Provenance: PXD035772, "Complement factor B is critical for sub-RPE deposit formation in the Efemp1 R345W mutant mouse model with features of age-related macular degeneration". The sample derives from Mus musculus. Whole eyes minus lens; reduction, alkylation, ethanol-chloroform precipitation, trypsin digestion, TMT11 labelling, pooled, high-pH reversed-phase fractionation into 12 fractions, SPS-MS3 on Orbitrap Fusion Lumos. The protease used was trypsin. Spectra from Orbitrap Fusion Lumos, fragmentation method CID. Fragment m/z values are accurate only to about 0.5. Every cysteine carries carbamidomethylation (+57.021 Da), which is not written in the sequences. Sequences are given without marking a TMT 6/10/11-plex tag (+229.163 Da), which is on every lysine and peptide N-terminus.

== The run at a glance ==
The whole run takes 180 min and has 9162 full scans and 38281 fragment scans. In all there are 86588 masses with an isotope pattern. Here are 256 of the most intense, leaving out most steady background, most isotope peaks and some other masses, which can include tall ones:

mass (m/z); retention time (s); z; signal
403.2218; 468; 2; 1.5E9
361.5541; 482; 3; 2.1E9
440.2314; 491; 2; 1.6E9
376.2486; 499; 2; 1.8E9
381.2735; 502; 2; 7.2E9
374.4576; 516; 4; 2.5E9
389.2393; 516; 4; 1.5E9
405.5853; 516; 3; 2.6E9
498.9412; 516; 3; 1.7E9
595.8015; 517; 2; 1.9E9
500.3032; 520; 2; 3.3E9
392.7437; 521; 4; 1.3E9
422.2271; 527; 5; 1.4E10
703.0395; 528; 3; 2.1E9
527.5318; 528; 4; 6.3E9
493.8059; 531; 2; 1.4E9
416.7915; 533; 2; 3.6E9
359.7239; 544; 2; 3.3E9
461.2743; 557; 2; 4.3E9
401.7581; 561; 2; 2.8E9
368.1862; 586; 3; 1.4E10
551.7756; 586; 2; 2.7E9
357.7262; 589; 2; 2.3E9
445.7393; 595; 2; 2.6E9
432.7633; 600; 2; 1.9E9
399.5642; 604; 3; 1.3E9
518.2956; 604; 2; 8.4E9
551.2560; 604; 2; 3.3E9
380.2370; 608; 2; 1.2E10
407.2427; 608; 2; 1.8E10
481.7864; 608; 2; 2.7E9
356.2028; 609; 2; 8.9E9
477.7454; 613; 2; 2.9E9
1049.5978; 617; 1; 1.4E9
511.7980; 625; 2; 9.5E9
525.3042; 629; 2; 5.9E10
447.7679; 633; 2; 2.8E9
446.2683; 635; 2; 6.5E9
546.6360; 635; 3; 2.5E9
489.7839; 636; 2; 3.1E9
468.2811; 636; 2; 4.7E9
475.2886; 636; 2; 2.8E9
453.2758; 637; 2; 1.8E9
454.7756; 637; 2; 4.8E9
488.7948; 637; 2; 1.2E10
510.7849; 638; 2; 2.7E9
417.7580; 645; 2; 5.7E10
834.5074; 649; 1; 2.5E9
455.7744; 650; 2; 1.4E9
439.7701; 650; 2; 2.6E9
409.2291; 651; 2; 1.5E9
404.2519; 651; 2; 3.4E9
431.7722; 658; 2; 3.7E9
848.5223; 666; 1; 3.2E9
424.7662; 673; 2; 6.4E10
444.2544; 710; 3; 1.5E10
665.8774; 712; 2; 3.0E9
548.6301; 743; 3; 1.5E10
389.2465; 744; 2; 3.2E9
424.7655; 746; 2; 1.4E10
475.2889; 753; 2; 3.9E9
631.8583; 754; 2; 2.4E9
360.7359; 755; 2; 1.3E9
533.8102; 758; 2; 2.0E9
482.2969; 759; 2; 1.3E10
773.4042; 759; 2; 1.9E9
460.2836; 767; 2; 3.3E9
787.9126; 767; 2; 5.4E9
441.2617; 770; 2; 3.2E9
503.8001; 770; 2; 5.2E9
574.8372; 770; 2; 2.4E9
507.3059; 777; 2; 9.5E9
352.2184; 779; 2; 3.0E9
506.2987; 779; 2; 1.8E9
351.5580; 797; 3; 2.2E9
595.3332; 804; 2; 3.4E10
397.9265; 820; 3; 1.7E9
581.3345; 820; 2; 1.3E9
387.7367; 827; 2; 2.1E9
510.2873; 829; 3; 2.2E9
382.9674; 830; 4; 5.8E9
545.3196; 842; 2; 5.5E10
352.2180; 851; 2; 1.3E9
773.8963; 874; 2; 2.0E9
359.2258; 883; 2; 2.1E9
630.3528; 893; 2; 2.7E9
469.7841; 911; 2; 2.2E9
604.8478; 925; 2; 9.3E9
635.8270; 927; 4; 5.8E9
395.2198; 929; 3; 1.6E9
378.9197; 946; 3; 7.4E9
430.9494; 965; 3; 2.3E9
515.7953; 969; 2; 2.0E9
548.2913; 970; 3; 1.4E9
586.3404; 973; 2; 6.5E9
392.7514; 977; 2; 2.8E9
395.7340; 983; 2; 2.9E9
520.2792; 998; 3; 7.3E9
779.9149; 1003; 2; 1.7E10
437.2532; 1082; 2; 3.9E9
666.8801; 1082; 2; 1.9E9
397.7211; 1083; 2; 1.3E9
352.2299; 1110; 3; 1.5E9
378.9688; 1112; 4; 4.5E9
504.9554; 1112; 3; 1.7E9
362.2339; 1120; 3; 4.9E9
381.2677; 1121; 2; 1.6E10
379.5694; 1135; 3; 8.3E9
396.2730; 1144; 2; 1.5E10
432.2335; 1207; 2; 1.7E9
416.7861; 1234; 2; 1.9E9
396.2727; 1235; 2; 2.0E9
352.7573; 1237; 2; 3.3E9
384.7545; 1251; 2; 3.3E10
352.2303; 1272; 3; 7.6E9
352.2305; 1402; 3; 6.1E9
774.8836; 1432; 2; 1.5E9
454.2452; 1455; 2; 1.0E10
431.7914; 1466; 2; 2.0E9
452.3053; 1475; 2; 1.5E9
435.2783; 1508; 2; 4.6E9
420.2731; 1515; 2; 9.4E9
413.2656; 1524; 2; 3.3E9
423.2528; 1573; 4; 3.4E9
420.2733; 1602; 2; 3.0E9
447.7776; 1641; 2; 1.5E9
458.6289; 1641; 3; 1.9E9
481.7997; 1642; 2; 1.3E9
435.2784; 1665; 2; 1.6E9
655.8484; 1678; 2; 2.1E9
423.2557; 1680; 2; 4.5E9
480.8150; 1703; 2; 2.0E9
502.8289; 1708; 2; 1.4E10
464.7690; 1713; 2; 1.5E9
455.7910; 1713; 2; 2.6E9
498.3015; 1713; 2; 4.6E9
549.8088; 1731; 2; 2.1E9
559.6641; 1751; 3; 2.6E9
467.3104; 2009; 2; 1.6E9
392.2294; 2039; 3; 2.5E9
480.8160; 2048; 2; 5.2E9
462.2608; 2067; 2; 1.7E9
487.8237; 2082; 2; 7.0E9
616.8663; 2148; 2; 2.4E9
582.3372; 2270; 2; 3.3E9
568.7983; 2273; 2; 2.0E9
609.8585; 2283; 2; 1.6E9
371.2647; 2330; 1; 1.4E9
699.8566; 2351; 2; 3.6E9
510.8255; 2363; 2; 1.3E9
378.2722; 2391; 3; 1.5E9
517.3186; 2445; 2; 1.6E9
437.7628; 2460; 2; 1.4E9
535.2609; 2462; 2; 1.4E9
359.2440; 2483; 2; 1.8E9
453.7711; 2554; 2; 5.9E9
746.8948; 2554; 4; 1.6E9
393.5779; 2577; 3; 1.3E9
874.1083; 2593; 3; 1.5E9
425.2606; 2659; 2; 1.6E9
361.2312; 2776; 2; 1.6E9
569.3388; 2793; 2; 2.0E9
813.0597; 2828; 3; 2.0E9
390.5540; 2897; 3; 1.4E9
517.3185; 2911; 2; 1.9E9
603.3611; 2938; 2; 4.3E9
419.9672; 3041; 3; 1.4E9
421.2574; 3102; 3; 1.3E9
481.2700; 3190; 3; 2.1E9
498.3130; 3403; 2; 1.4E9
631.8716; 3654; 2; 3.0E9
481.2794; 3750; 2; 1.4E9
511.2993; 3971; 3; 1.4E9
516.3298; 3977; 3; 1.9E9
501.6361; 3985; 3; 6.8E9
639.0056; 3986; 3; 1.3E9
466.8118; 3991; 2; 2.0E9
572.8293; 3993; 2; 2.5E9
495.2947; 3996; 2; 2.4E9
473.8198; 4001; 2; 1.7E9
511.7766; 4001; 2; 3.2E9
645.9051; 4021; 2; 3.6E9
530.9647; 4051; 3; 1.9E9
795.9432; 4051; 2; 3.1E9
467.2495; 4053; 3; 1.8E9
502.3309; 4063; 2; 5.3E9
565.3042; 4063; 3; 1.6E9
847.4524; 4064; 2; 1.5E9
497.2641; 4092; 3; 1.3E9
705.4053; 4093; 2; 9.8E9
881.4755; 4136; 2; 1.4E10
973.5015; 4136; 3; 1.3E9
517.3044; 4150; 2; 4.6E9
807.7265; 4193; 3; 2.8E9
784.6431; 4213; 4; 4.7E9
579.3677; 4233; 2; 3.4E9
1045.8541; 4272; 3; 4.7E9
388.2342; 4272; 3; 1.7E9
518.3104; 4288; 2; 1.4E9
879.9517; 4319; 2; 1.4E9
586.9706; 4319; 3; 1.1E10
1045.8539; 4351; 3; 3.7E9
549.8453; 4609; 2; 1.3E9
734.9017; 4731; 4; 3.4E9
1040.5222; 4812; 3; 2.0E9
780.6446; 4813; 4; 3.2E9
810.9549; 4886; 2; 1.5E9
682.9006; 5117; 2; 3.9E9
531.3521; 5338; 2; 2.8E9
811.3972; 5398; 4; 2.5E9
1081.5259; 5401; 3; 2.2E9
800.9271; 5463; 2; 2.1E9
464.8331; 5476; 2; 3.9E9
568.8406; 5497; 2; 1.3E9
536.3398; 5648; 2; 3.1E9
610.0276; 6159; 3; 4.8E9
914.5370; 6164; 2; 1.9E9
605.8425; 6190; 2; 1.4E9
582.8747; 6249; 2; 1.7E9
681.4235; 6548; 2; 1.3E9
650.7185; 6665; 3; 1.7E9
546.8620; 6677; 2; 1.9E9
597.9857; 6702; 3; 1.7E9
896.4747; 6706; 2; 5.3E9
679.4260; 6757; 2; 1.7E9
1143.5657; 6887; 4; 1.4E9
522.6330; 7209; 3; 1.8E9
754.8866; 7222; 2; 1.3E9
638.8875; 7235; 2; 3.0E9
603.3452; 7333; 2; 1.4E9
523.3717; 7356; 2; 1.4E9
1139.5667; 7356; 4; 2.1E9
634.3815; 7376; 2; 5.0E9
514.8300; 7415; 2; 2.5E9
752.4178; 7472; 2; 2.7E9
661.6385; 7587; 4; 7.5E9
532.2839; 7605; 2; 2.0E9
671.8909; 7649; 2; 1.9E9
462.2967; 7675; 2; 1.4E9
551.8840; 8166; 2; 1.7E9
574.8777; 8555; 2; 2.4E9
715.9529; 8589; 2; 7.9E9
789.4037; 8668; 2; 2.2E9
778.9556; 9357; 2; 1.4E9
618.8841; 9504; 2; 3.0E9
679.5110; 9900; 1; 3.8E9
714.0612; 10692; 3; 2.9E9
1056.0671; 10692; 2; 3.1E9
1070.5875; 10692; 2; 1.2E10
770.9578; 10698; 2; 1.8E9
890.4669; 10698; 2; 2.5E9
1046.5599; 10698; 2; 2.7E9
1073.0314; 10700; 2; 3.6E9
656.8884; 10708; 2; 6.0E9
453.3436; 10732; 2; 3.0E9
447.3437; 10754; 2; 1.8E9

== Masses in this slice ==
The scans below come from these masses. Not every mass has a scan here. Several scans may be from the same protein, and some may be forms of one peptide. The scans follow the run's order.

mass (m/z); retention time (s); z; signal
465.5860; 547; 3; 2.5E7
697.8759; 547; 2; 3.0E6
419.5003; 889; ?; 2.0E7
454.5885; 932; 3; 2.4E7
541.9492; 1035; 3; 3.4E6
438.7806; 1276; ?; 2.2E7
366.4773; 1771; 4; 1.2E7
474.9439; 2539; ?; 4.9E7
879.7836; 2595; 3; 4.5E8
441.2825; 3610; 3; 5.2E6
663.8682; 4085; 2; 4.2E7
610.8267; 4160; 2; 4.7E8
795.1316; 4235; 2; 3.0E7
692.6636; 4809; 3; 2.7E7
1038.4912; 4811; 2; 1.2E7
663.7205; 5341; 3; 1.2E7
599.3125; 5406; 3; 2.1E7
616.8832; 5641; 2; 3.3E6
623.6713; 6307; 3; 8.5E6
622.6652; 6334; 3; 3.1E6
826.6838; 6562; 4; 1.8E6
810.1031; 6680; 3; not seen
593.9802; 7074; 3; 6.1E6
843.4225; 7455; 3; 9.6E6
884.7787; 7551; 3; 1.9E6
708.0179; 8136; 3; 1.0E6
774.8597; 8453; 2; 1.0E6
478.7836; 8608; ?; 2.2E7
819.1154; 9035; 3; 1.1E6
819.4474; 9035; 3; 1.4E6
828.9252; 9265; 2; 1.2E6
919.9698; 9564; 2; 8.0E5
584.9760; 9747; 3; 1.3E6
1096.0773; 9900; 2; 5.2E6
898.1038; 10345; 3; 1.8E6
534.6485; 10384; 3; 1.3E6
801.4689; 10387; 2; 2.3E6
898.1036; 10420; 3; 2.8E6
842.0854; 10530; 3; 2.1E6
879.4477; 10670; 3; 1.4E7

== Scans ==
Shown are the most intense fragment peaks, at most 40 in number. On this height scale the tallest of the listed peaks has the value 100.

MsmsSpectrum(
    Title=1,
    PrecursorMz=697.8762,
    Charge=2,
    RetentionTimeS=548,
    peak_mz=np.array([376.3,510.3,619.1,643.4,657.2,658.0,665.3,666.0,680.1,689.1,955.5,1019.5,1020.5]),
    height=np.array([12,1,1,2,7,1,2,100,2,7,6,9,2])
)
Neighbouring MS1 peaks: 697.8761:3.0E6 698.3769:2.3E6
Marked peaks: {"y(1) +K": 376.3, "b(3) +RQE": 643.4, "b(6) +M[Oxidation]ND": 1019.5, "precursor-18^2": 689.1, "b(6) M+1": 1020.5}
Ranked matches:
#1 RQEM[Oxidation]NDK - 0.90

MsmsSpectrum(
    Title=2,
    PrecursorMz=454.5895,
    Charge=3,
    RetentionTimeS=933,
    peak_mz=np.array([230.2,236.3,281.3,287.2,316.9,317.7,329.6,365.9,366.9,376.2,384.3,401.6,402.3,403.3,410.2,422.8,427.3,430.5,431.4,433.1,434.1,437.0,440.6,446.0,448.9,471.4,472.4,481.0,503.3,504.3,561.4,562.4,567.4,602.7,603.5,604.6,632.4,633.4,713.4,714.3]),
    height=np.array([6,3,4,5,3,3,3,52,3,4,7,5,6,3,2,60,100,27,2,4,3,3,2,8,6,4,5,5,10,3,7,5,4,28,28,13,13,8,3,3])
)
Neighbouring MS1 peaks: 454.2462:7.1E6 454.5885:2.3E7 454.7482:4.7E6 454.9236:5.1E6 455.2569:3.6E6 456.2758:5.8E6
Marked peaks: {"y(1) +K": 376.2, "y(3) +GQ": 561.4, "y(4) +A": 632.4, "y(4)^2": 316.9, "y(7)^2 +RGD": 481.0, "b(1) +G": 287.2, "b(2) +D": 402.3, "b(5)^2 +RGD": 365.9, "b(2)-18": 384.3}
Ranked matches:
#1 GDRGDAGQK - 0.99

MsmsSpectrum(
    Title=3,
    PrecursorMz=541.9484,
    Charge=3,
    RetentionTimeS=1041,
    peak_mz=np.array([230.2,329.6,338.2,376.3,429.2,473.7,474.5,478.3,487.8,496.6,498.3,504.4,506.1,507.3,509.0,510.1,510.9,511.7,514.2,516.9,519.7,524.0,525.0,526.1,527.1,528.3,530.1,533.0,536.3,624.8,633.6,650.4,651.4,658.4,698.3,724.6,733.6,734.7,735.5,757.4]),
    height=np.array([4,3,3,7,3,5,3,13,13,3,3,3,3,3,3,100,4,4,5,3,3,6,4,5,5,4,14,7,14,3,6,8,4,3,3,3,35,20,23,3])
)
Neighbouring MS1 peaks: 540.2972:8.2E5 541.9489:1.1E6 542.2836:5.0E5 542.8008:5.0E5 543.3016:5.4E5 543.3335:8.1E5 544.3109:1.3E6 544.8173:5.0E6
Marked peaks: {"y(1) +K": 376.3, "y(2) +C": 536.3, "y(3) +N": 650.4, "b(6)^2": 487.8, "b(8)^2 +NC": 624.8, "b(3)-17": 658.4, "y(3) M+1": 651.4}
Ranked matches:
#1 CREVAENCK - 0.98

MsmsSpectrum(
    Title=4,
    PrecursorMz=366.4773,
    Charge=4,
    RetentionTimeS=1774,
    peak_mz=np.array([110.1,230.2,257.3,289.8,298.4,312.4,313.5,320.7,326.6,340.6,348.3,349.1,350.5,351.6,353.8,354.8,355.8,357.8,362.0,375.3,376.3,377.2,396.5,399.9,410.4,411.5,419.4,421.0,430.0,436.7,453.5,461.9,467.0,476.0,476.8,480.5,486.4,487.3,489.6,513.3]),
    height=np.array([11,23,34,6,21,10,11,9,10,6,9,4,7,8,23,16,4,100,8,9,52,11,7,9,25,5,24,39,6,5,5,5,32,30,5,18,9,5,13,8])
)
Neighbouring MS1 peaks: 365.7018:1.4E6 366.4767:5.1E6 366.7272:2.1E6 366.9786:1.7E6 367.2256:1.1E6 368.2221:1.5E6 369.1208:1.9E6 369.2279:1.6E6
Marked peaks: {"y(1) +K": 376.3, "y(2) +H": 513.3, "y(2)^2": 257.3, "y(5)^2 +TLL": 421.0, "y(6)^2 +H": 489.6, "b(2) +QQ": 486.4, "b(3)^2 +H": 312.4, "b(5)^2 +TL": 419.4, "b(6)^2 +L": 476.0, "b(4)-18^2": 353.8, "b(5)-18^2": 410.4, "b(6)-18^2": 467.0, "imm. H": 110.1, "y(1) M+1": 377.2}
Ranked matches:
#1 QQHTLLHK - 0.95

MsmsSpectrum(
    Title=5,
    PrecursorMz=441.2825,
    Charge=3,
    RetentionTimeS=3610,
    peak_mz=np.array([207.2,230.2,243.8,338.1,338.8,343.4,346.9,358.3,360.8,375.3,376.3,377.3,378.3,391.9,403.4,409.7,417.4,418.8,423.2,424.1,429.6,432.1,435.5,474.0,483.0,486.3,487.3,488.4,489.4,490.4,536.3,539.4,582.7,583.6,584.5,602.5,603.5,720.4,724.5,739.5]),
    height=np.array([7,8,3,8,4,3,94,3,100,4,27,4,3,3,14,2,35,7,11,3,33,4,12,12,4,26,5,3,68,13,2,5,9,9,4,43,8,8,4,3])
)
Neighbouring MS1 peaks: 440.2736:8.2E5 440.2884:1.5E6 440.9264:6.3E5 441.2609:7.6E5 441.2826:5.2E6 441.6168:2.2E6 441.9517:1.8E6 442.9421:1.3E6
Marked peaks: {"y(1) +K": 376.3, "y(2) +L": 489.4, "y(3) +L": 602.5, "y(4) +H": 739.5, "y(5)^2 +P": 418.8, "y(6)^2 +Q": 483.0, "b(2) +QQ": 486.3, "b(4) +PH": 720.4, "b(4)^2": 360.8, "b(5)^2 +L": 417.4, "b(6)^2 +L": 474.0, "precursor-18^3": 435.5, "y(1) M+1": 377.3, "b(2) M+1": 487.3, "y(2) M+1": 490.4, "y(3) M+1": 603.5}
Ranked matches:
#1 QQPHLLK - 0.99

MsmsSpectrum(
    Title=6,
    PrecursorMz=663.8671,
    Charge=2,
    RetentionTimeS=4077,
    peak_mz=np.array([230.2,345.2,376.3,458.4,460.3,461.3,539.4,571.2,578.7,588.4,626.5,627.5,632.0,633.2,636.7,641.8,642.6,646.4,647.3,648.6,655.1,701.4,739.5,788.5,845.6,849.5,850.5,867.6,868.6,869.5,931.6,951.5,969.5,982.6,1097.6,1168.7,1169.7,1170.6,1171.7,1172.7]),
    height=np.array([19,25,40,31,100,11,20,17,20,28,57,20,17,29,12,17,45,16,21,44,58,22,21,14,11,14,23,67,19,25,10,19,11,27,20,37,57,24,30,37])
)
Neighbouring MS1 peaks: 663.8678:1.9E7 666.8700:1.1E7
Marked peaks: {"y(1) +K": 376.3, "y(2) +Y": 539.4, "y(3) +S": 626.5, "y(4) +L": 739.5, "y(5) +Q": 867.6, "y(6) +D": 982.6, "b(1) +D": 345.2, "b(2) +D": 460.3, "b(3) +Q": 588.4, "b(4) +L": 701.4, "b(5) +S": 788.5, "b(6) +Y": 951.5, "y(5)-18": 849.5, "y(5)-17": 850.5, "b(3)-17": 571.2, "precursor-18^2": 655.1, "b(2) M+1": 461.3, "y(3) M+1": 627.5, "y(5) M+1": 868.6}
Ranked matches:
#1 DDQLSYK - 0.99

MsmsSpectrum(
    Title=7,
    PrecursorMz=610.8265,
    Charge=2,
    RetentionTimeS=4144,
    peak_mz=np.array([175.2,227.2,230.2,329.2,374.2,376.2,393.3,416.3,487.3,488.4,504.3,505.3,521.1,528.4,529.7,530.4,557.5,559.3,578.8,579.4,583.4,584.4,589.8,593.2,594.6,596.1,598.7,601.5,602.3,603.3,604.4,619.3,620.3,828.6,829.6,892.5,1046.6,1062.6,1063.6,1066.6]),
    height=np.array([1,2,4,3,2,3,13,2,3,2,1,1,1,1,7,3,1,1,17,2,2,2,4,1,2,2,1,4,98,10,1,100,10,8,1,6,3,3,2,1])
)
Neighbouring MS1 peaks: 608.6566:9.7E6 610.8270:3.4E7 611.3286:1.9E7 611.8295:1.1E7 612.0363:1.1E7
Marked peaks: {"y(1) +R": 175.2, "y(3) +FA": 393.3, "y(5) +PE": 619.3, "y(8) +SAD": 892.5, "b(1) +V": 329.2, "b(3) +SA": 487.3, "b(6) +DPE": 828.6, "b(8) +FA": 1046.6, "y(3)-17": 376.2, "y(5) M+1": 620.3, "b(6) M+1": 829.6}
Ranked matches:
#1 VSADPEFAR - 0.99

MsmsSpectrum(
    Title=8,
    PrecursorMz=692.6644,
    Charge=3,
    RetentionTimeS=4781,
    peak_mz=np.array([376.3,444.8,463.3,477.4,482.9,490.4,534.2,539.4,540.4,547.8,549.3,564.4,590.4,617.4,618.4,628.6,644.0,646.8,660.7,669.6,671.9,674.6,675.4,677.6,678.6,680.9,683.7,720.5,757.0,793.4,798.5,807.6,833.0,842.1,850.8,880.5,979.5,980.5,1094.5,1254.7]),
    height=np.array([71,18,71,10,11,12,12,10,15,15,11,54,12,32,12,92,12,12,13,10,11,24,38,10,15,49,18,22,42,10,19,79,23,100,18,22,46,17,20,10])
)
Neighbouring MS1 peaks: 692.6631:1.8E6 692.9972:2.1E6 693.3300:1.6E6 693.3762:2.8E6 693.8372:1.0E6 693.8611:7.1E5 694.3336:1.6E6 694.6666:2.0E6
Marked peaks: {"y(1) +K": 376.3, "y(2) +S": 463.3, "y(3) +T": 564.4, "y(7)^2": 549.3, "b(4)": 720.5, "b(5) +C": 880.5, "b(6) +V": 979.5, "b(6)^2": 490.4, "b(7) +D": 1094.5, "b(7)^2": 547.8, "b(8) +C": 1254.7, "b(10)^2 +EE": 757.0, "b(11)^2 +T": 807.6, "y(6)-18^2": 482.9, "b(3)-18": 539.4, "b(11)-18^2": 798.5, "b(12)-18^2": 842.1, "y(7)-18^2 or b(3)-17": 540.4, "b(6) M+1": 980.5}
Ranked matches:
#1 VNNYCVDCEETSK - 0.99

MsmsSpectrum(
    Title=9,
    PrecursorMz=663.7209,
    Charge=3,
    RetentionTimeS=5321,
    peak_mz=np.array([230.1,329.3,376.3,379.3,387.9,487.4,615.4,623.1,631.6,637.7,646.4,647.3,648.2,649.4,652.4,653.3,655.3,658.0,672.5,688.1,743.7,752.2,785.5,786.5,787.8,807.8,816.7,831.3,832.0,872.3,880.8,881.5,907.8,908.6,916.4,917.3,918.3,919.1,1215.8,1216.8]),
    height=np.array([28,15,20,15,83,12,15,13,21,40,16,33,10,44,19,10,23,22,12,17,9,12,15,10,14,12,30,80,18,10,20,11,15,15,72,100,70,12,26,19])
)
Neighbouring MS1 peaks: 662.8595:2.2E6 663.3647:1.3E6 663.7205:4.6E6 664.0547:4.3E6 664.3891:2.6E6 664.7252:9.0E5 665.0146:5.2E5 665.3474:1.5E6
Marked peaks: {"y(1) +K": 376.3, "y(4)^2 +NQR": 387.9, "y(10)^2": 688.1, "y(11)^2 +Q": 752.2, "y(12)^2 +A": 787.8, "y(13)^2 +S": 831.3, "b(1) +V": 329.3, "b(3) +SA": 487.4, "b(4) +Q": 615.4, "b(5) +G": 672.5, "b(6) +I": 785.5, "b(10)": 1215.8, "b(13)^2 +NQR": 807.8, "b(5)-17": 655.3, "precursor-18^3": 658.0, "b(6) M+1": 786.5, "b(10) M+1": 1216.8}
Ranked matches:
#1 VSAQGITLTDNQRK - 0.99

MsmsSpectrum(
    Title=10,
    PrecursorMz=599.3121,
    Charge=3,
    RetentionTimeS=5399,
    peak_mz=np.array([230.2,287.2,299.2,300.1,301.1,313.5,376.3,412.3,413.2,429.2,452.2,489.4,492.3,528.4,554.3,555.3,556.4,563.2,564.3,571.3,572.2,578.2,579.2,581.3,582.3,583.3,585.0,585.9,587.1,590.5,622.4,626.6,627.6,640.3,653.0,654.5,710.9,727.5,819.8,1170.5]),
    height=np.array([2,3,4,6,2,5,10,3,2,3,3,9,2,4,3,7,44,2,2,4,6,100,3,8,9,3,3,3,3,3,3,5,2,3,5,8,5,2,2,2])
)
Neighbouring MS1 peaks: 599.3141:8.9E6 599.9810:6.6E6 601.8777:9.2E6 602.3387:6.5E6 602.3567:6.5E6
Marked peaks: {"y(1) +K": 376.3, "y(2) +I": 489.4, "y(3) +H": 626.6, "y(4) +T": 727.5, "y(10)^2": 653.0, "b(2) +M[Oxidation]D": 492.3, "b(9)": 1170.5, "b(9)^2": 585.9, "b(10)^2 +H": 654.5, "y(3) M+1": 627.6}
Ranked matches:
#1 M[Oxidation]DVGGGCFTHIK - 0.90

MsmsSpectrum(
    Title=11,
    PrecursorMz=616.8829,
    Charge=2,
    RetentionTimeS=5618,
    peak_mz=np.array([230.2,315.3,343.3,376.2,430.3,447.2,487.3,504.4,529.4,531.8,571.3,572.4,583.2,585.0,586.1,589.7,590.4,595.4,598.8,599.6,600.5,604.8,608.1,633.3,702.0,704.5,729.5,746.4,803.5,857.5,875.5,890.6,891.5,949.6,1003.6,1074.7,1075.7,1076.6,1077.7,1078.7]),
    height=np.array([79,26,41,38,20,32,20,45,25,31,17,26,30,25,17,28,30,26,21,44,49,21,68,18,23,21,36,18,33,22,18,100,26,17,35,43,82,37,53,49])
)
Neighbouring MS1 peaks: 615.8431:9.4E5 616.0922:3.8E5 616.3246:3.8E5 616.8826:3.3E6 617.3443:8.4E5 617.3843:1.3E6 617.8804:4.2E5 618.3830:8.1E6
Marked peaks: {"y(1) +K": 376.2, "y(2) +Q": 504.4, "y(3) +E": 633.3, "y(4) +L": 746.4, "y(5) +G": 803.5, "y(6) +S": 890.6, "b(1) +L": 343.3, "b(2) +S": 430.3, "b(3) +G": 487.3, "b(4) +L": 600.5, "b(5) +E": 729.5, "b(6) +Q": 857.5, "a(1)": 315.3, "precursor-18^2": 608.1, "y(6) M+1": 891.5}
Ranked matches:
#1 LSGLEQK - 0.99

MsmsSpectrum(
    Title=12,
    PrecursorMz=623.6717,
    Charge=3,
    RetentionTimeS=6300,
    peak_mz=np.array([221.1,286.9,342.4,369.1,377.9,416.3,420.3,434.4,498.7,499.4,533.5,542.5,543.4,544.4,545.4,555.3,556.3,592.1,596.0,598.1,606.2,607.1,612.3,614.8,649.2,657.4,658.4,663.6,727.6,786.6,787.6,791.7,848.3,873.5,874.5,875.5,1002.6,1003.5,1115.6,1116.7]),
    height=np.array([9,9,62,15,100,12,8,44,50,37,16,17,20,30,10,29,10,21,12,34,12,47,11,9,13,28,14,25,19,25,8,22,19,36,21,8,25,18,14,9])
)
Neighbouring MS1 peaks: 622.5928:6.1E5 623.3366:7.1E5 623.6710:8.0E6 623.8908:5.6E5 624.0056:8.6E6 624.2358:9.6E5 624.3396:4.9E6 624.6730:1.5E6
Marked peaks: {"y(3) +QLR": 416.3, "y(4) +Q": 544.4, "y(5) +L": 657.4, "y(6) +E": 786.6, "y(7) +S": 873.5, "y(8) +E": 1002.6, "y(9) +L": 1115.6, "b(3) +TSH": 555.3, "b(4)^2 +Q": 342.4, "b(5)^2 +A": 377.9, "b(6)^2 +L": 434.4, "b(7)^2 +E": 498.7, "b(8)^2 +S": 542.5, "b(9)^2 +E": 607.1, "b(10)^2 +L": 663.6, "b(11)^2 +Q": 727.6, "b(12)^2 +Q": 791.7, "b(13)^2 +L": 848.3, "b(8)-18^2": 533.5, "b(9)-18^2": 598.1, "y(4) M+1": 545.4, "b(3) M+1": 556.3, "y(5) M+1": 658.4, "y(6) M+1": 787.6, "y(7) M+1": 874.5, "y(8) M+1": 1003.5, "y(9) M+1": 1116.7}
Ranked matches:
#1 TSHQALESELQQLR - 0.99

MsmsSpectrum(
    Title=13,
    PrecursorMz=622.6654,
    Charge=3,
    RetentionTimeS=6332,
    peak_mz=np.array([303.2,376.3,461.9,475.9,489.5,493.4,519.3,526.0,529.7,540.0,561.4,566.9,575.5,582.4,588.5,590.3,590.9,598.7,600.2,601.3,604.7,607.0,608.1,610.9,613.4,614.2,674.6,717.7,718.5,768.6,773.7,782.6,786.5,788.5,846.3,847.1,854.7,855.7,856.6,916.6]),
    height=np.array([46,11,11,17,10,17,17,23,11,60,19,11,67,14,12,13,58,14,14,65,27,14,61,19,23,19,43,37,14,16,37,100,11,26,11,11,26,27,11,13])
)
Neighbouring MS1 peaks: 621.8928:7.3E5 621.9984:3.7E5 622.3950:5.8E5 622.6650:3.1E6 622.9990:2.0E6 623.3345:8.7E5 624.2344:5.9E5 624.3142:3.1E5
Marked peaks: {"y(2) +QR": 303.2, "y(4) +SE": 519.3, "y(7) +AVV": 788.5, "y(8) +Q": 916.6, "b(5)^2": 475.9, "b(6)^2 +Q": 540.0, "b(7)^2 +A": 575.5, "b(9)^2 +VV": 674.6, "b(11)^2 +SE": 782.6, "b(12)^2 +Q": 846.3, "y(5)-17": 601.3, "b(4)-17": 786.5}
Ranked matches:
#1 RW[Dioxidation]QAFQAVVSEQR - 0.85

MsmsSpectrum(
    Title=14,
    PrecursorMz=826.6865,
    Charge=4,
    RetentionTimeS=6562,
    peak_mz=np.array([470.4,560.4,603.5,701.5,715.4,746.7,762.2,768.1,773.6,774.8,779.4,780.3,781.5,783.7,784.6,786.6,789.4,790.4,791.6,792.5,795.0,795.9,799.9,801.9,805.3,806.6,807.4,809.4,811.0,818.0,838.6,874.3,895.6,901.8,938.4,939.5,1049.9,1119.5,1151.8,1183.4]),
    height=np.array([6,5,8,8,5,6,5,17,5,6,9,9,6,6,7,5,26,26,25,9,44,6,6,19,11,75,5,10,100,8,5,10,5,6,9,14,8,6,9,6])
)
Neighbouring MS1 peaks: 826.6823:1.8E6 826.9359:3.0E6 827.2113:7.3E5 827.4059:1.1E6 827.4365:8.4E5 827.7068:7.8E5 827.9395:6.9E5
Marked peaks: {"y(7)": 1119.5, "y(11)^2": 774.8, "y(13)^2 +TP": 874.3, "y(14)^2 +Q": 938.4, "y(18)^2": 1183.4, "y(18)^3": 789.4, "b(4)": 701.5, "b(5) +H": 838.6, "b(6) +T": 939.5, "b(10)^2": 715.4, "b(11)^2 +Q": 779.4, "b(16)^2": 1049.9}
Ranked matches:
#1 EQTLHTPVM[Dioxidation]MQTPQLTSTIM[Oxidation]REPK - 0.15
#2 EQTLHTPVMM[Dioxidation]QTPQLTSTIM[Oxidation]REPK - 0.15

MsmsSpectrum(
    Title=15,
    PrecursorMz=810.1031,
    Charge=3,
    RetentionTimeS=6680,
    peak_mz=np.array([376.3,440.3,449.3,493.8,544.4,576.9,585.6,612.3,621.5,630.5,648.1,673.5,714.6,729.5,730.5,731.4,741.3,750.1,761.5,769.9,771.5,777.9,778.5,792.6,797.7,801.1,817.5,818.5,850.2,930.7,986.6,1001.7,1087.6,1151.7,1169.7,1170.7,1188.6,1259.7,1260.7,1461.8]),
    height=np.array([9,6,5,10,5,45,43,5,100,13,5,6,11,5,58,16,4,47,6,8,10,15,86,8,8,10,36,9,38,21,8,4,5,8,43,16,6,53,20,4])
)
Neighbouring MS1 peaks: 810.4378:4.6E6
Marked peaks: {"y(1) +K": 376.3, "y(4) +PQE": 730.5, "y(5) +S": 817.5, "y(6) +L": 930.7, "y(7) +A": 1001.7, "y(9) +PA": 1169.7, "y(9)^2": 585.6, "b(5)": 771.5, "b(8) +SGA": 986.6, "b(8)^2": 493.8, "b(9) +T": 1087.6, "b(9)^2": 544.4, "b(10) +T": 1188.6, "b(11) +A": 1259.7, "b(11)^2": 630.5, "b(13)^2 +PA": 714.6, "b(14)^2 +A": 750.1, "b(16)^2 +LS": 850.2, "y(9)-18": 1151.7, "y(4) M+1": 731.4, "y(5) M+1": 818.5, "y(9) M+1": 1170.7, "b(11) M+1": 1260.7}
Ranked matches:
#1 TDEPVSGATTAPAALSPQEK - 0.99

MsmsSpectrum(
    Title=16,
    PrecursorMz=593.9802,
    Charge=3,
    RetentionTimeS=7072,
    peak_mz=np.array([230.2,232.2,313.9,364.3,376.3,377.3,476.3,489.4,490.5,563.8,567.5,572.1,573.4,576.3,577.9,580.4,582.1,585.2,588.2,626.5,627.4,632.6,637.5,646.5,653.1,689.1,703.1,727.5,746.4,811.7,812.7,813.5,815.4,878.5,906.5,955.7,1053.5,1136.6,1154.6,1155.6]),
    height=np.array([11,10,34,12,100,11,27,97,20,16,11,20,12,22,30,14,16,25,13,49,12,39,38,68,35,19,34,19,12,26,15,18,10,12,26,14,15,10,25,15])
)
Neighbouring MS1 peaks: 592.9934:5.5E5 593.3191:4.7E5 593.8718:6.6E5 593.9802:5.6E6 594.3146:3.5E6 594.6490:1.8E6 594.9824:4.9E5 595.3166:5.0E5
Compared with scan 10, this peptide measures about 16.00 Da lighter. The peaks in common include scan 10's y(1), y(2), y(3), y(4) and y(10)^2. Shifted by that mass, divided by the ion's charge: scan 10's b(2) to 476.3, b(9) to 1154.6, b(9)^2 to 577.9, b(10)^2 to 646.5.
Marked peaks: {"y(1) +K": 376.3, "y(2) +I": 489.4, "y(3) +H": 626.5, "y(3)^2": 313.9, "y(4) +T": 727.5, "y(4)^2": 364.3, "y(10)^2": 653.1, "b(2) +MD": 476.3, "b(6)": 746.4, "b(7) +C": 906.5, "b(8) +F": 1053.5, "b(9) +T": 1154.6, "b(9)^2": 577.9, "b(10)^2 +H": 646.5, "b(11)^2 +I": 703.1, "b(9)-18": 1136.6, "b(10)-18^2": 637.5, "precursor-18^3": 588.2, "y(1) M+1": 377.3, "y(2) M+1": 490.5, "y(3) M+1": 627.4, "b(9) M+1": 1155.6}
Ranked matches:
#1 MDVGGGCFTHIK - 0.99

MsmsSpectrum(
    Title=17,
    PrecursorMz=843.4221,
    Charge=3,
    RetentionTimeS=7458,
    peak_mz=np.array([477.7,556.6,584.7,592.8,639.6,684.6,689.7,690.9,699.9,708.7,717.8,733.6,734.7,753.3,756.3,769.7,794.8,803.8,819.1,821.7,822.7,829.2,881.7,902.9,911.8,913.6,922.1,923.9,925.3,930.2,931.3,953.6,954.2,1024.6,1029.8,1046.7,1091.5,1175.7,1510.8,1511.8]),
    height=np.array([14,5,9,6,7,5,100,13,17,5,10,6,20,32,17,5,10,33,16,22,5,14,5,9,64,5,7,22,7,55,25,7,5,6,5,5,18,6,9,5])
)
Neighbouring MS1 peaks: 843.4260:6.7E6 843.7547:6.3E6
Marked peaks: {"y(2) +TK": 477.7, "y(3) +D": 592.8, "y(4) +P": 689.7, "y(6) +SF": 923.9, "b(4)": 734.7, "b(5) +S": 821.7, "b(8) +PGA": 1046.7, "b(9) +E": 1175.7, "b(11)^2 +EE": 717.8, "b(12)^2 +A": 753.3, "b(13)^2 +T": 803.8, "b(8)-17": 1029.8, "b(11)-18^2": 708.7, "b(13)-18^2": 794.8, "b(15)-18^2": 911.8, "y(4) M+1": 690.9, "b(5) M+1": 822.7}
Ranked matches:
#1 QFTQSPGAEEEATSFPDTK - 0.99

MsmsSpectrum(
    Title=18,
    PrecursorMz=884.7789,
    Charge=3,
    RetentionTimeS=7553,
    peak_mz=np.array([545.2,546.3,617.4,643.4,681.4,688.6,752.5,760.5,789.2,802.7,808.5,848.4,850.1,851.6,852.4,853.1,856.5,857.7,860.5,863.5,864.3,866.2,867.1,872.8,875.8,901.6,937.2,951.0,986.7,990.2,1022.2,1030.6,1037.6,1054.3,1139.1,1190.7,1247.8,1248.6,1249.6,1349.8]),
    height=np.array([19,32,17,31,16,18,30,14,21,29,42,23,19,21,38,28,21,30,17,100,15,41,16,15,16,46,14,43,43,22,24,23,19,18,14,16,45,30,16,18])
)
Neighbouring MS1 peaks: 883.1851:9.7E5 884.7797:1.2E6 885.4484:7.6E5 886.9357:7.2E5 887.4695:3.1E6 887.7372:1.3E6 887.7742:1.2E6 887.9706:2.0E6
Marked peaks: {"y(4)": 681.4, "y(5) +A": 752.5, "y(6) +V": 851.6, "y(8) +DA": 1037.6, "b(8)": 1030.6, "b(11) +FAT": 1349.8, "b(13)^2 +HE": 808.5, "b(14)^2 +D": 866.2, "b(16)^2 +AV": 951.0, "b(17)^2 +A": 986.7, "b(18)^2 +A": 1022.2, "b(20)^2 +M[Oxidation]S": 1139.1, "b(7) or b(15)^2": 901.6}
Ranked matches:
#1 VTGEADVEFATHEDAVAAM[Oxidation]SK - 0.90

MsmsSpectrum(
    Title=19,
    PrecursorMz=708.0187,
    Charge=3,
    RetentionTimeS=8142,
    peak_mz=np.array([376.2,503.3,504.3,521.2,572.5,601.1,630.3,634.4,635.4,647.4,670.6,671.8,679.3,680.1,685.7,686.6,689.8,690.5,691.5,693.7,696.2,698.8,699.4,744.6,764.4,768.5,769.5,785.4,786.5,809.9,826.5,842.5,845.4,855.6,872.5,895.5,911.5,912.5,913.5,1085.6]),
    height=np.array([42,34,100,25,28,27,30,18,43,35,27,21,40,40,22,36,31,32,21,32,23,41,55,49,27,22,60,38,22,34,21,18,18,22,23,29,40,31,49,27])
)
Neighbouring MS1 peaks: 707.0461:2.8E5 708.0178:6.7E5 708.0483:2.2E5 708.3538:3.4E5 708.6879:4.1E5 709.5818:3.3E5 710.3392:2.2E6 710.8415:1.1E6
Marked peaks: {"y(1) +K": 376.2, "y(2) +Q": 504.3, "b(7)": 1085.6, "b(12)^2": 809.9, "y(3) or b(3)": 635.4, "y(10)^2 or b(10)^2": 680.1, "y(11)^2 or b(11)^2": 744.6, "y(4) or b(4)": 764.4}
Ranked matches:
#1 LEYESSFSGEEMQK - 0.60

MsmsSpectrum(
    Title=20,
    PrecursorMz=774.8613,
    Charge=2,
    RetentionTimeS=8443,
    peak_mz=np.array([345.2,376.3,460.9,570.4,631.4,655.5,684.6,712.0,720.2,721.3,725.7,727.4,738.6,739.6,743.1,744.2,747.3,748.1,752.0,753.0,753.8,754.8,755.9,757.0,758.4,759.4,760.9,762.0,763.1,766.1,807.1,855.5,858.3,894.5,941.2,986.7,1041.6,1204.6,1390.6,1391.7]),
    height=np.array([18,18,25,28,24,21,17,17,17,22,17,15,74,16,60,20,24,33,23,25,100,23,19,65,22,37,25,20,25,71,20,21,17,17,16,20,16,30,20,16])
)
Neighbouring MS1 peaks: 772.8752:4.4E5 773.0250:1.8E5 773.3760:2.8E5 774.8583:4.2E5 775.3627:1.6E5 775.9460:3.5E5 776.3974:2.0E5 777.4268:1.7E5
Marked peaks: {"y(7)": 894.5, "y(8) +F": 1041.6, "y(9) +Y": 1204.6, "b(1) +D": 345.2, "b(3) +YF": 655.5, "b(5) +SL": 855.5, "b(6) +M": 986.7, "precursor-18^2": 766.1}
Ranked matches:
#1 DYFSLMNCNR - 0.99

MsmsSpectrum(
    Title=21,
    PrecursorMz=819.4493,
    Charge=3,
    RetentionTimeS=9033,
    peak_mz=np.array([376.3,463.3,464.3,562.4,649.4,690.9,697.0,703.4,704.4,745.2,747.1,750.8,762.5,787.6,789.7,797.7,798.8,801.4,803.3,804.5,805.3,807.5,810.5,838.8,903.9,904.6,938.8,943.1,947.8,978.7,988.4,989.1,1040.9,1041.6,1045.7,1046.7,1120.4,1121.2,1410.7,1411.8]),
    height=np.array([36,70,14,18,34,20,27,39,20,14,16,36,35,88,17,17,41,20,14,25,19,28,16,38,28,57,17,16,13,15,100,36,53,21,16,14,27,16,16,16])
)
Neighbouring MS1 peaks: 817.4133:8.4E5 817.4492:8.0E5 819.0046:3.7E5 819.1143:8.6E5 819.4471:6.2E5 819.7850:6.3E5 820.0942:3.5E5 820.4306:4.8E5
Marked peaks: {"y(1) +K": 376.3, "y(2) +S": 463.3, "y(3) +V": 562.4, "y(4) +S": 649.4, "y(5) +I": 762.5, "y(8) +PSV": 1045.7, "b(5)": 703.4, "b(12)": 1410.7, "b(16)^2": 903.9, "b(17)^2 +S": 947.8, "b(19)^2 +VS": 1040.9, "b(12)-18^2": 697.0, "b(15)-18^2": 838.8, "b(18)-18^2": 988.4, "y(2) M+1": 464.3, "b(5) M+1": 704.4, "b(12) M+1": 1411.8}
Ranked matches:
#1 ASLTTPGSEYSSPSVISVSK as its M+1 isotope - 0.90

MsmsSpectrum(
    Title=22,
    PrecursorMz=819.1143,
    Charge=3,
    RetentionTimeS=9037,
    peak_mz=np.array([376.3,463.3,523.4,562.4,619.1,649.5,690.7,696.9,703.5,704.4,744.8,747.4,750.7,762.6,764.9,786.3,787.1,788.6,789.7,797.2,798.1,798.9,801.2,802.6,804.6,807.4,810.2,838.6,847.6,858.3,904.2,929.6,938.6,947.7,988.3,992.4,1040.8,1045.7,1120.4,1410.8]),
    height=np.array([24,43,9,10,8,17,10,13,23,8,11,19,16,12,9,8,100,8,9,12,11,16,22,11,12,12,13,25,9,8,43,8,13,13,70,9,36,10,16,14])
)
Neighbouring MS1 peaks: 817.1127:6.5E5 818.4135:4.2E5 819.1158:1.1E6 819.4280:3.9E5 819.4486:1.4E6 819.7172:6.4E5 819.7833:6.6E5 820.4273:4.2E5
Marked peaks: {"y(1) +K": 376.3, "y(2) +S": 463.3, "y(3) +V": 562.4, "y(4) +S": 649.5, "y(5) +I": 762.6, "y(8) +PSV": 1045.7, "y(8)^2": 523.4, "b(5)": 703.5, "b(10)^2": 619.1, "b(12) +SS": 1410.8, "b(15)^2 +PSV": 847.6, "b(16)^2 +I": 904.2, "b(17)^2 +S": 947.7, "b(19)^2 +VS": 1040.8, "b(12)-18^2": 696.9, "b(15)-18^2": 838.6, "b(17)-18^2": 938.6, "b(18)-18^2": 988.3, "b(5) M+1": 704.4}
Ranked matches:
#1 ASLTTPGSEYSSPSVISVSK - 0.90

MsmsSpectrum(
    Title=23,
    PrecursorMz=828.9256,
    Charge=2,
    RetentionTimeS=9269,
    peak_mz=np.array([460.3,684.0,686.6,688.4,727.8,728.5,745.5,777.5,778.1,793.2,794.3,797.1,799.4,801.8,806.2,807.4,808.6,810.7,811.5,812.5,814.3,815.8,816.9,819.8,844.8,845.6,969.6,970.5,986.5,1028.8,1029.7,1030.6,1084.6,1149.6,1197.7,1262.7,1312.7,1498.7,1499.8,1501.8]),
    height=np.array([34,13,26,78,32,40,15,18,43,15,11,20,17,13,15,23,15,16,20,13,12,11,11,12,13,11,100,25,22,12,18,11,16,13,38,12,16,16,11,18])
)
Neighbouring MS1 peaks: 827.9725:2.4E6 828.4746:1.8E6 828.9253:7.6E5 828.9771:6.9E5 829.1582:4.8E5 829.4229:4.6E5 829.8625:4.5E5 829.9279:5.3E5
Marked peaks: {"y(6)": 799.4, "y(8) +GI": 969.6, "y(9) +D": 1084.6, "y(10) +I": 1197.7, "y(11) +D": 1312.7, "b(2) +DD": 460.3, "b(4) +ID": 688.4, "b(5) +G": 745.5, "b(7) +IQ": 986.5, "b(8) +Y": 1149.6, "b(9) +L": 1262.7, "precursor-18^2": 819.8, "y(8) M+1": 970.5}
Ranked matches:
#1 DDIDGIQYLYGR - 0.99

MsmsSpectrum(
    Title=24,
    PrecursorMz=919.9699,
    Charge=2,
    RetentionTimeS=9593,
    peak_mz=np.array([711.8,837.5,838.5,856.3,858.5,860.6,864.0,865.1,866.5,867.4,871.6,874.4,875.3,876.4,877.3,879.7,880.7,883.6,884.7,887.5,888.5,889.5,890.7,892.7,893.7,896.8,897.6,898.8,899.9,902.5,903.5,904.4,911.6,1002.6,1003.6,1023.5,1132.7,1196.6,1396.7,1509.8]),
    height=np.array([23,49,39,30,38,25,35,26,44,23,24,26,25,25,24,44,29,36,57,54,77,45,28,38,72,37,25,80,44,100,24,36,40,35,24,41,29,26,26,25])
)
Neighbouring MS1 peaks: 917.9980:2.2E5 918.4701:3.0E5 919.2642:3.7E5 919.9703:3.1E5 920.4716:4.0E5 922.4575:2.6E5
Marked peaks: {"y(7)": 837.5, "b(6)": 887.5, "b(7) +D": 1002.6, "b(7) M+1": 1003.6}
Ranked matches:
#1 TLSINEDEIEGSFR - 0.60

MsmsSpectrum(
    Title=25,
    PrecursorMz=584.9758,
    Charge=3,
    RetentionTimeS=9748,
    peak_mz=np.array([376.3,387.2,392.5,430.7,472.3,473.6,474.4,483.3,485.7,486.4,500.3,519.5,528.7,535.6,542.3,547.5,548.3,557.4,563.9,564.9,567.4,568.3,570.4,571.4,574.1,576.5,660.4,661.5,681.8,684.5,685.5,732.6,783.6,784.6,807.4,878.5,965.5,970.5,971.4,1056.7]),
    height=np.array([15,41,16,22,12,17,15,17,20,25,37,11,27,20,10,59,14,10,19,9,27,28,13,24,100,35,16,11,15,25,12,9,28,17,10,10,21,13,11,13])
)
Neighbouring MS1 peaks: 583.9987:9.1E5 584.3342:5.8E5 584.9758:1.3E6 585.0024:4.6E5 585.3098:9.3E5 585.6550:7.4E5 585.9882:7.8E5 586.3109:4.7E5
Marked peaks: {"y(6)": 660.4, "y(7) +M[Oxidation]": 807.4, "y(8) +Y": 970.5, "y(8)^2": 485.7, "y(9)^2 +V": 535.6, "b(3) +GVN": 500.3, "b(4) +A": 571.4, "b(6) +IV": 783.6, "b(8)^2 +YM[Oxidation]": 547.5, "b(12)^2": 732.6, "b(3)-17": 483.3, "a(3)": 472.3, "b(5) or y(12)^2": 684.5, "b(6) M+1": 784.6}
Ranked matches:
#1 GVNAIVYM[Oxidation]IDAADR - 0.99

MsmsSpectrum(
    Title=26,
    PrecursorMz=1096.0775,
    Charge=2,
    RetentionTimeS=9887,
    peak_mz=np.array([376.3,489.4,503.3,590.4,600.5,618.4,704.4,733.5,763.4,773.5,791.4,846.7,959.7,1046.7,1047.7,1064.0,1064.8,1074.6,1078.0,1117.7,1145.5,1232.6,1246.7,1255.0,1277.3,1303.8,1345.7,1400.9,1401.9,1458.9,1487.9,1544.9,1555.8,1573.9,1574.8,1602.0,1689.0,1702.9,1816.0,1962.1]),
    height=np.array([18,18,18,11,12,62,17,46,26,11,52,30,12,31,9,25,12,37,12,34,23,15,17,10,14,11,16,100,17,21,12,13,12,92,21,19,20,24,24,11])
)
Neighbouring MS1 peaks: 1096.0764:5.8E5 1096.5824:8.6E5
Marked peaks: {"y(1) +K": 376.3, "y(2) +L": 489.4, "y(3) +E": 618.4, "y(4) +D": 733.5, "y(5) +L": 846.7, "y(6) +I": 959.7, "y(7) +S": 1046.7, "y(8) +A": 1117.7, "y(9) +E": 1246.7, "y(10) +G": 1303.8, "y(11) +P": 1400.9, "y(12) +S": 1487.9, "y(13) +G": 1544.9, "y(14) +G": 1602.0, "y(15) +S": 1689.0, "b(3) +SGE": 503.3, "b(4) +S": 590.4, "b(6) +GG": 704.4, "b(7) +S": 791.4, "b(10) +PGE": 1074.6, "b(11) +A": 1145.5, "b(12) +S": 1232.6, "b(13) +I": 1345.7, "b(14) +L": 1458.9, "b(15) +D": 1573.9, "b(16) +E": 1702.9, "b(17) +L": 1816.0, "y(3)-18": 600.5, "b(15)-18": 1555.8, "a(7)": 763.4, "y(7) M+1": 1047.7, "y(11) M+1": 1401.9, "b(15) M+1": 1574.8}
Ranked matches:
#1 SGESGGSPGEASILDELK - 0.99

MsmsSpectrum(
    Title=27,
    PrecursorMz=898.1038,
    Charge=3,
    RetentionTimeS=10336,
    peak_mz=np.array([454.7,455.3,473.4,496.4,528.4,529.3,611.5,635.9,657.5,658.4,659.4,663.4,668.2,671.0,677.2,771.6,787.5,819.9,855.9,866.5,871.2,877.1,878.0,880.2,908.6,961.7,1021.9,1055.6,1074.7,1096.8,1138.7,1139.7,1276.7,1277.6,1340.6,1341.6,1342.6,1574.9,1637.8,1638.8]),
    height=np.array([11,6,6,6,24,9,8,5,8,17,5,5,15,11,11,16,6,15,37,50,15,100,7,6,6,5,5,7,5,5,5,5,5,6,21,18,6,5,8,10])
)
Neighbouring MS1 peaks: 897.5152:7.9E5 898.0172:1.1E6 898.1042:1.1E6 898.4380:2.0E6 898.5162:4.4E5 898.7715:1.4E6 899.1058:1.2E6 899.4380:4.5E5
Marked peaks: {"y(11)": 1340.6, "y(11)^2": 671.0, "y(14) +PSL": 1637.8, "y(14)^2": 819.9, "y(16)^2 +HM[Oxidation]": 961.7, "b(4)": 658.4, "b(5) +L": 771.6, "b(6) +H": 908.6, "b(6)^2": 454.7, "b(7) +M[Oxidation]": 1055.6, "b(7)^2": 528.4, "b(10)^2 +PSL": 677.2, "b(17)^2": 1096.8, "b(9)-18^2": 611.5, "b(10)-18^2": 668.2, "b(4) M+1": 659.4, "y(11) M+1": 1341.6}
Ranked matches:
#1 LADELHM[Oxidation]PSLPEM[Dioxidation]MFGDNVLR - 0.25
#2 LADELHM[Oxidation]PSLPEMM[Dioxidation]FGDNVLR - 0.10

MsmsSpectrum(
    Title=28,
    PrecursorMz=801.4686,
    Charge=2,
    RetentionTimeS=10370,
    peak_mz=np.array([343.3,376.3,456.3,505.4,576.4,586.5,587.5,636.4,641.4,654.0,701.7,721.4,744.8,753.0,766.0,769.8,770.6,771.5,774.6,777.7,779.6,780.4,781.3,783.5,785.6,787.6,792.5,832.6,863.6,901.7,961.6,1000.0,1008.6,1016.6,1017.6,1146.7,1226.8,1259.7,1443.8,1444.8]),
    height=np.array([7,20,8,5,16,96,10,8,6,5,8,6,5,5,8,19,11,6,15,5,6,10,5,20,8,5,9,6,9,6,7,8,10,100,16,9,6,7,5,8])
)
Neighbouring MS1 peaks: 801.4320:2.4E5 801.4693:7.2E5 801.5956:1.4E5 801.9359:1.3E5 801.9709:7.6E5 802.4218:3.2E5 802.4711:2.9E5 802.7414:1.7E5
Marked peaks: {"y(1) +K": 376.3, "y(3) +PL": 586.5, "y(5) +MD": 832.6, "y(6) +E": 961.6, "y(8) +GQ": 1146.7, "y(9) +L": 1259.7, "b(1) +L": 343.3, "b(2) +L": 456.3, "b(4) +GQ": 641.4, "b(6) +EM": 901.7, "b(7) +D": 1016.6, "b(9) +PL": 1226.8, "precursor-18^2": 792.5, "y(3) M+1": 587.5, "b(7) M+1": 1017.6}
Ranked matches:
#1 LLGQEMDPLK - 0.99

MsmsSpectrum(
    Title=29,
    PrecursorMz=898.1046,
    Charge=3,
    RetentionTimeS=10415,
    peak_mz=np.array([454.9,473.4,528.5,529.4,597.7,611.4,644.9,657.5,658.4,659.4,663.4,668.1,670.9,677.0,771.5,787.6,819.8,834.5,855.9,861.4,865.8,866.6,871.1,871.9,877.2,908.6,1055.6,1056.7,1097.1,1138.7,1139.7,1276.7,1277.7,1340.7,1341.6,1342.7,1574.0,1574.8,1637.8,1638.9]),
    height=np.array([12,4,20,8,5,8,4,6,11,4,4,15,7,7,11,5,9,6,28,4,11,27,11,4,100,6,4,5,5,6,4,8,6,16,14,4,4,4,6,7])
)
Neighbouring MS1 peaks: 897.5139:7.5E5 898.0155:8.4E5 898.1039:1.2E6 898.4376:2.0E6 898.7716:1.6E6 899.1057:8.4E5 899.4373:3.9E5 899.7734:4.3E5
Marked peaks: {"y(11)": 1340.7, "y(11)^2": 670.9, "y(14) +PSL": 1637.8, "y(14)^2": 819.8, "b(4)": 658.4, "b(5) +L": 771.5, "b(6) +H": 908.6, "b(6)^2": 454.9, "b(7) +M[Oxidation]": 1055.6, "b(7)^2": 528.5, "b(10)^2 +PSL": 677.0, "b(10)-18^2": 668.1, "b(4) M+1": 659.4, "y(11) M+1": 1341.6, "y(14) M+1": 1638.9}
Ranked matches:
#1 LADELHM[Oxidation]PSLPEM[Dioxidation]MFGDNVLR - 0.20
#2 LADELHM[Oxidation]PSLPEMM[Dioxidation]FGDNVLR - 0.15

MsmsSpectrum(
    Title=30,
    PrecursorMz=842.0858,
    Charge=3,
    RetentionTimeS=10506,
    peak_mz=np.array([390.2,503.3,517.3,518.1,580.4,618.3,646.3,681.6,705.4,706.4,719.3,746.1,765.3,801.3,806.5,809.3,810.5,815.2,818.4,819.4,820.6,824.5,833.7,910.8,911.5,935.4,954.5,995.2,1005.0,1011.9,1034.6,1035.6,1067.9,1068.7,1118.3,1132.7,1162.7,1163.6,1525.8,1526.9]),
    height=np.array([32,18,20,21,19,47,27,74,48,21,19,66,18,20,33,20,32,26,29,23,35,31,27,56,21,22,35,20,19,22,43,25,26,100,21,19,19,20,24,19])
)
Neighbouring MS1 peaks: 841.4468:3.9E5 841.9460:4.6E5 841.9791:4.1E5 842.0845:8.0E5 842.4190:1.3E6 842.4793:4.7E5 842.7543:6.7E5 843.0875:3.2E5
Marked peaks: {"y(3) +QSR": 390.2, "y(4) +I": 503.3, "y(5) +D": 618.3, "y(6) +S": 705.4, "y(7) +I": 818.4, "y(10) +ESE": 1163.6, "b(5)": 719.3, "b(6) +S": 806.5, "b(7) +E": 935.4, "b(9) +VQ": 1162.7, "b(10)^2 +Q": 646.3, "b(15)^2": 910.8, "b(17)^2 +SD": 1011.9, "b(18)^2 +I": 1067.9, "b(11)^2 or y(12)^2": 681.6, "y(13)^2 or b(12)^2": 746.1, "y(9) or b(8)": 1034.6, "y(6) M+1": 706.4}
Ranked matches:
#1 VAM[Oxidation]TASEVQQAESEISDIQSR - 0.99

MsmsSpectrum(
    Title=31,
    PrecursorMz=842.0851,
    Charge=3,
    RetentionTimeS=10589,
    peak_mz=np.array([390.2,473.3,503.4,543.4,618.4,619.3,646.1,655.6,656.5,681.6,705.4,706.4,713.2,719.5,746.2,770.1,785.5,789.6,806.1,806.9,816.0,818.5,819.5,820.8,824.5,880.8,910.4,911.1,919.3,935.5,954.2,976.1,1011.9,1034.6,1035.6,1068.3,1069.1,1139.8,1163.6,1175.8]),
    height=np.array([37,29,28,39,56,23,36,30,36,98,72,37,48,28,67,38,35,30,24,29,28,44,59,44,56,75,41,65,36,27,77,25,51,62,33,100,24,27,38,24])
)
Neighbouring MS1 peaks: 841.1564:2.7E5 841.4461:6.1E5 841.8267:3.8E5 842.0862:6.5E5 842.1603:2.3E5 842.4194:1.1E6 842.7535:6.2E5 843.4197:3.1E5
The same precursor as scan 30. Shared peaks include scan 30's b(17)^2, b(18)^2, y(3), y(4), y(5), y(6), y(7) and y(10).
Marked peaks: {"y(3) +QSR": 390.2, "y(4) +I": 503.4, "y(5) +D": 618.4, "y(6) +S": 705.4, "y(7) +I": 818.5, "y(10) +ESE": 1163.6, "b(5)": 719.5, "b(7) +SE": 935.5, "b(10)^2 +VQQ": 646.1, "b(11)^2 +A": 681.6, "b(13)^2 +ES": 789.6, "b(15)^2 +EI": 910.4, "b(16)^2 +S": 954.2, "b(17)^2 +D": 1011.9, "b(18)^2 +I": 1068.3, "b(20)^2 +QS": 1175.8, "y(13)^2 or b(12)^2": 746.2, "y(9) or b(8)": 1034.6, "y(5) M+1": 619.3, "y(6) M+1": 706.4}
Ranked matches:
#1 VAM[Oxidation]TASEVQQAESEISDIQSR - 0.99

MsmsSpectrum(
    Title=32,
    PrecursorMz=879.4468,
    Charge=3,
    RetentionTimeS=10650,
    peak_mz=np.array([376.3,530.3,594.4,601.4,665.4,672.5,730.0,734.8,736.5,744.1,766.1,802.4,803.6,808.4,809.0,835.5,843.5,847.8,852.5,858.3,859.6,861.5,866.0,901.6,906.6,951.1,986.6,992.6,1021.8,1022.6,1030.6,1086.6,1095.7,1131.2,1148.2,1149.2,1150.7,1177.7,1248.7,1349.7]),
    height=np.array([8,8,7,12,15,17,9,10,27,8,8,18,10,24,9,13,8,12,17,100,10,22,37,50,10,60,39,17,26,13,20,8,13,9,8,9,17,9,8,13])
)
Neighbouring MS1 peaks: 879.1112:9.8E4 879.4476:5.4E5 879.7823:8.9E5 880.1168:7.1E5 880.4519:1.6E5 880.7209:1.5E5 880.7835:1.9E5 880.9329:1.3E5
Compared with scan 18, this peptide measures about 16.00 Da lighter. The peaks in common include that scan's b(8), b(11), b(13)^2, b(14)^2, b(16)^2 and b(17)^2. Shifted by that mass, divided by the ion's charge: that scan's b(20)^2 to 1131.2, y(4) to 665.4, y(5) to 736.5, y(6) to 835.5.
Marked peaks: {"y(1) +K": 376.3, "y(3) +MS": 594.4, "y(4) +A": 665.4, "y(5) +A": 736.5, "y(6) +V": 835.5, "y(7) +A": 906.6, "y(9) +ED": 1150.7, "b(6)": 802.4, "b(8) +VE": 1030.6, "b(9) +F": 1177.7, "b(10) +A": 1248.7, "b(11) +T": 1349.7, "b(12)^2 +H": 744.1, "b(13)^2 +E": 808.4, "b(14)^2 +D": 866.0, "b(16)^2 +AV": 951.1, "b(17)^2 +A": 986.6, "b(20)^2 +AMS": 1131.2, "b(12)-18^2": 734.8, "b(15)^2 or b(7)": 901.6, "b(6) M+1": 803.6}
Ranked matches:
#1 VTGEADVEFATHEDAVAAMSK - 0.75
#2 VTGEADVEFATHEDAVAAM[Oxidation]AK - 0.15

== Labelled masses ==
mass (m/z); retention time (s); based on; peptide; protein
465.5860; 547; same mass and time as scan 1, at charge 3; RQEM[Oxidation]NDK; Sptb
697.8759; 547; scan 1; RQEM[Oxidation]NDK; Sptb
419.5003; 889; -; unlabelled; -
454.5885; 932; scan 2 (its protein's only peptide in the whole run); GDRGDAGQK; Col18a1 (rests on one peptide)
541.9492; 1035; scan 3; CREVAENCK; Idh3a
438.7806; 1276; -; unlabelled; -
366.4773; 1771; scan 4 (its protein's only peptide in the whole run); QQHTLLHK; Tlcd3b (rests on one peptide)
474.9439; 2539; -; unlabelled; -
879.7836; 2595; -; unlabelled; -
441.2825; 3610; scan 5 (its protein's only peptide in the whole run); QQPHLLK; Lactbl1 (rests on one peptide)
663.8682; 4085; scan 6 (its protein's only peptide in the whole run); DDQLSYK; Micu3 (rests on one peptide)
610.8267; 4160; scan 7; VSADPEFAR; Cbr2
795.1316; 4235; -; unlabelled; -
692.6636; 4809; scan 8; VNNYCVDCEETSK; Sptb
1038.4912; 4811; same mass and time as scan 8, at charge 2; VNNYCVDCEETSK; Sptb
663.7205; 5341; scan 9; VSAQGITLTDNQRK; Tns1 (or a close relative)
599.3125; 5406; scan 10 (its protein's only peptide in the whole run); M[Oxidation]DVGGGCFTHIK; Csta (rests on one peptide)
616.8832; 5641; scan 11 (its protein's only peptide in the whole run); LSGLEQK; Kmt2d (rests on one peptide)
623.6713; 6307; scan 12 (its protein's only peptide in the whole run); TSHQALESELQQLR; Pbxip1 (rests on one peptide)
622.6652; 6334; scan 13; RW[Dioxidation]QAFQAVVSEQR; Sptb
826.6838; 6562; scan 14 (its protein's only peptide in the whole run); EQTLHTPVM[Dioxidation]MQTPQLTSTIM[Oxidation]REPK (only a guess); Stag2, if the peptide is right (rests on one peptide)
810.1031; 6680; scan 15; TDEPVSGATTAPAALSPQEK; Tns1
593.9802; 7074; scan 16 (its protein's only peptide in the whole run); MDVGGGCFTHIK; Csta (rests on one peptide)
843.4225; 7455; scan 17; QFTQSPGAEEEATSFPDTK; Synm
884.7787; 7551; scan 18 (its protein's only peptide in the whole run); VTGEADVEFATHEDAVAAM[Oxidation]SK; Hnrnph1 (rests on one peptide)
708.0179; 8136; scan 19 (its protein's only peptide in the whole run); LEYESSFSGEEMQK (uncertain); Fkbp4, if the peptide is right (rests on one peptide)
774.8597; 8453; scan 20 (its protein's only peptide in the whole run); DYFSLMNCNR; Hscb (rests on one peptide)
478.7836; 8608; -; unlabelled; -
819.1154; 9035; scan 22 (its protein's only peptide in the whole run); ASLTTPGSEYSSPSVISVSK; Klf4 (rests on one peptide)
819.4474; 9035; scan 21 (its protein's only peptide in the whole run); ASLTTPGSEYSSPSVISVSK as its M+1 isotope; Klf4 (rests on one peptide)
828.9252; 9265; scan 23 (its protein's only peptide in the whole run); DDIDGIQYLYGR; Mmp9 (rests on one peptide)
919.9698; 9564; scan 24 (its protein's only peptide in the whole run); TLSINEDEIEGSFR (uncertain); Ppfibp2, if the peptide is right (rests on one peptide)
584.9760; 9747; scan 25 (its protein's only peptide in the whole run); GVNAIVYM[Oxidation]IDAADR; Arl8b (rests on one peptide)
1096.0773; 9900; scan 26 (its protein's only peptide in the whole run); SGESGGSPGEASILDELK; Smtnl1 (rests on one peptide)
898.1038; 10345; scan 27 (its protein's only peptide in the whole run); LADELHM[Oxidation]PSLPEM[Dioxidation]MFGDNVLR (only a guess); Tiprl, if the peptide is right (rests on one peptide)
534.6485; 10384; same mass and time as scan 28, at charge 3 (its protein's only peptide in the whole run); LLGQEMDPLK; Kyat1 (rests on one peptide)
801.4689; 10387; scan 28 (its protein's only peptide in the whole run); LLGQEMDPLK; Kyat1 (rests on one peptide)
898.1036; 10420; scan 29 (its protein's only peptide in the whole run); LADELHM[Oxidation]PSLPEM[Dioxidation]MFGDNVLR (only a guess); Tiprl, if the peptide is right (rests on one peptide)
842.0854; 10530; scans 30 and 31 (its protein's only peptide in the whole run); VAM[Oxidation]TASEVQQAESEISDIQSR; Mlph (rests on one peptide)
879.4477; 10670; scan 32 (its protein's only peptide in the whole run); VTGEADVEFATHEDAVAAMSK (uncertain); Hnrnph1, if the peptide is right (rests on one peptide)

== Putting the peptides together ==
- Scans 1, 8 and 13: 3 peptides of Spectrin beta chain, erythrocytic (Sptb, P15508). These scans cover residues 927-939, 948-960 and 1982-1988 of its 2128 residues.
- Scans 9 and 15: 2 peptides of Tensin-1 (Tns1, E9Q0S6). These scans cover residues 589-608 and 1794-1807 of its 1888 residues. 1 of the peptides could also come from a close relative.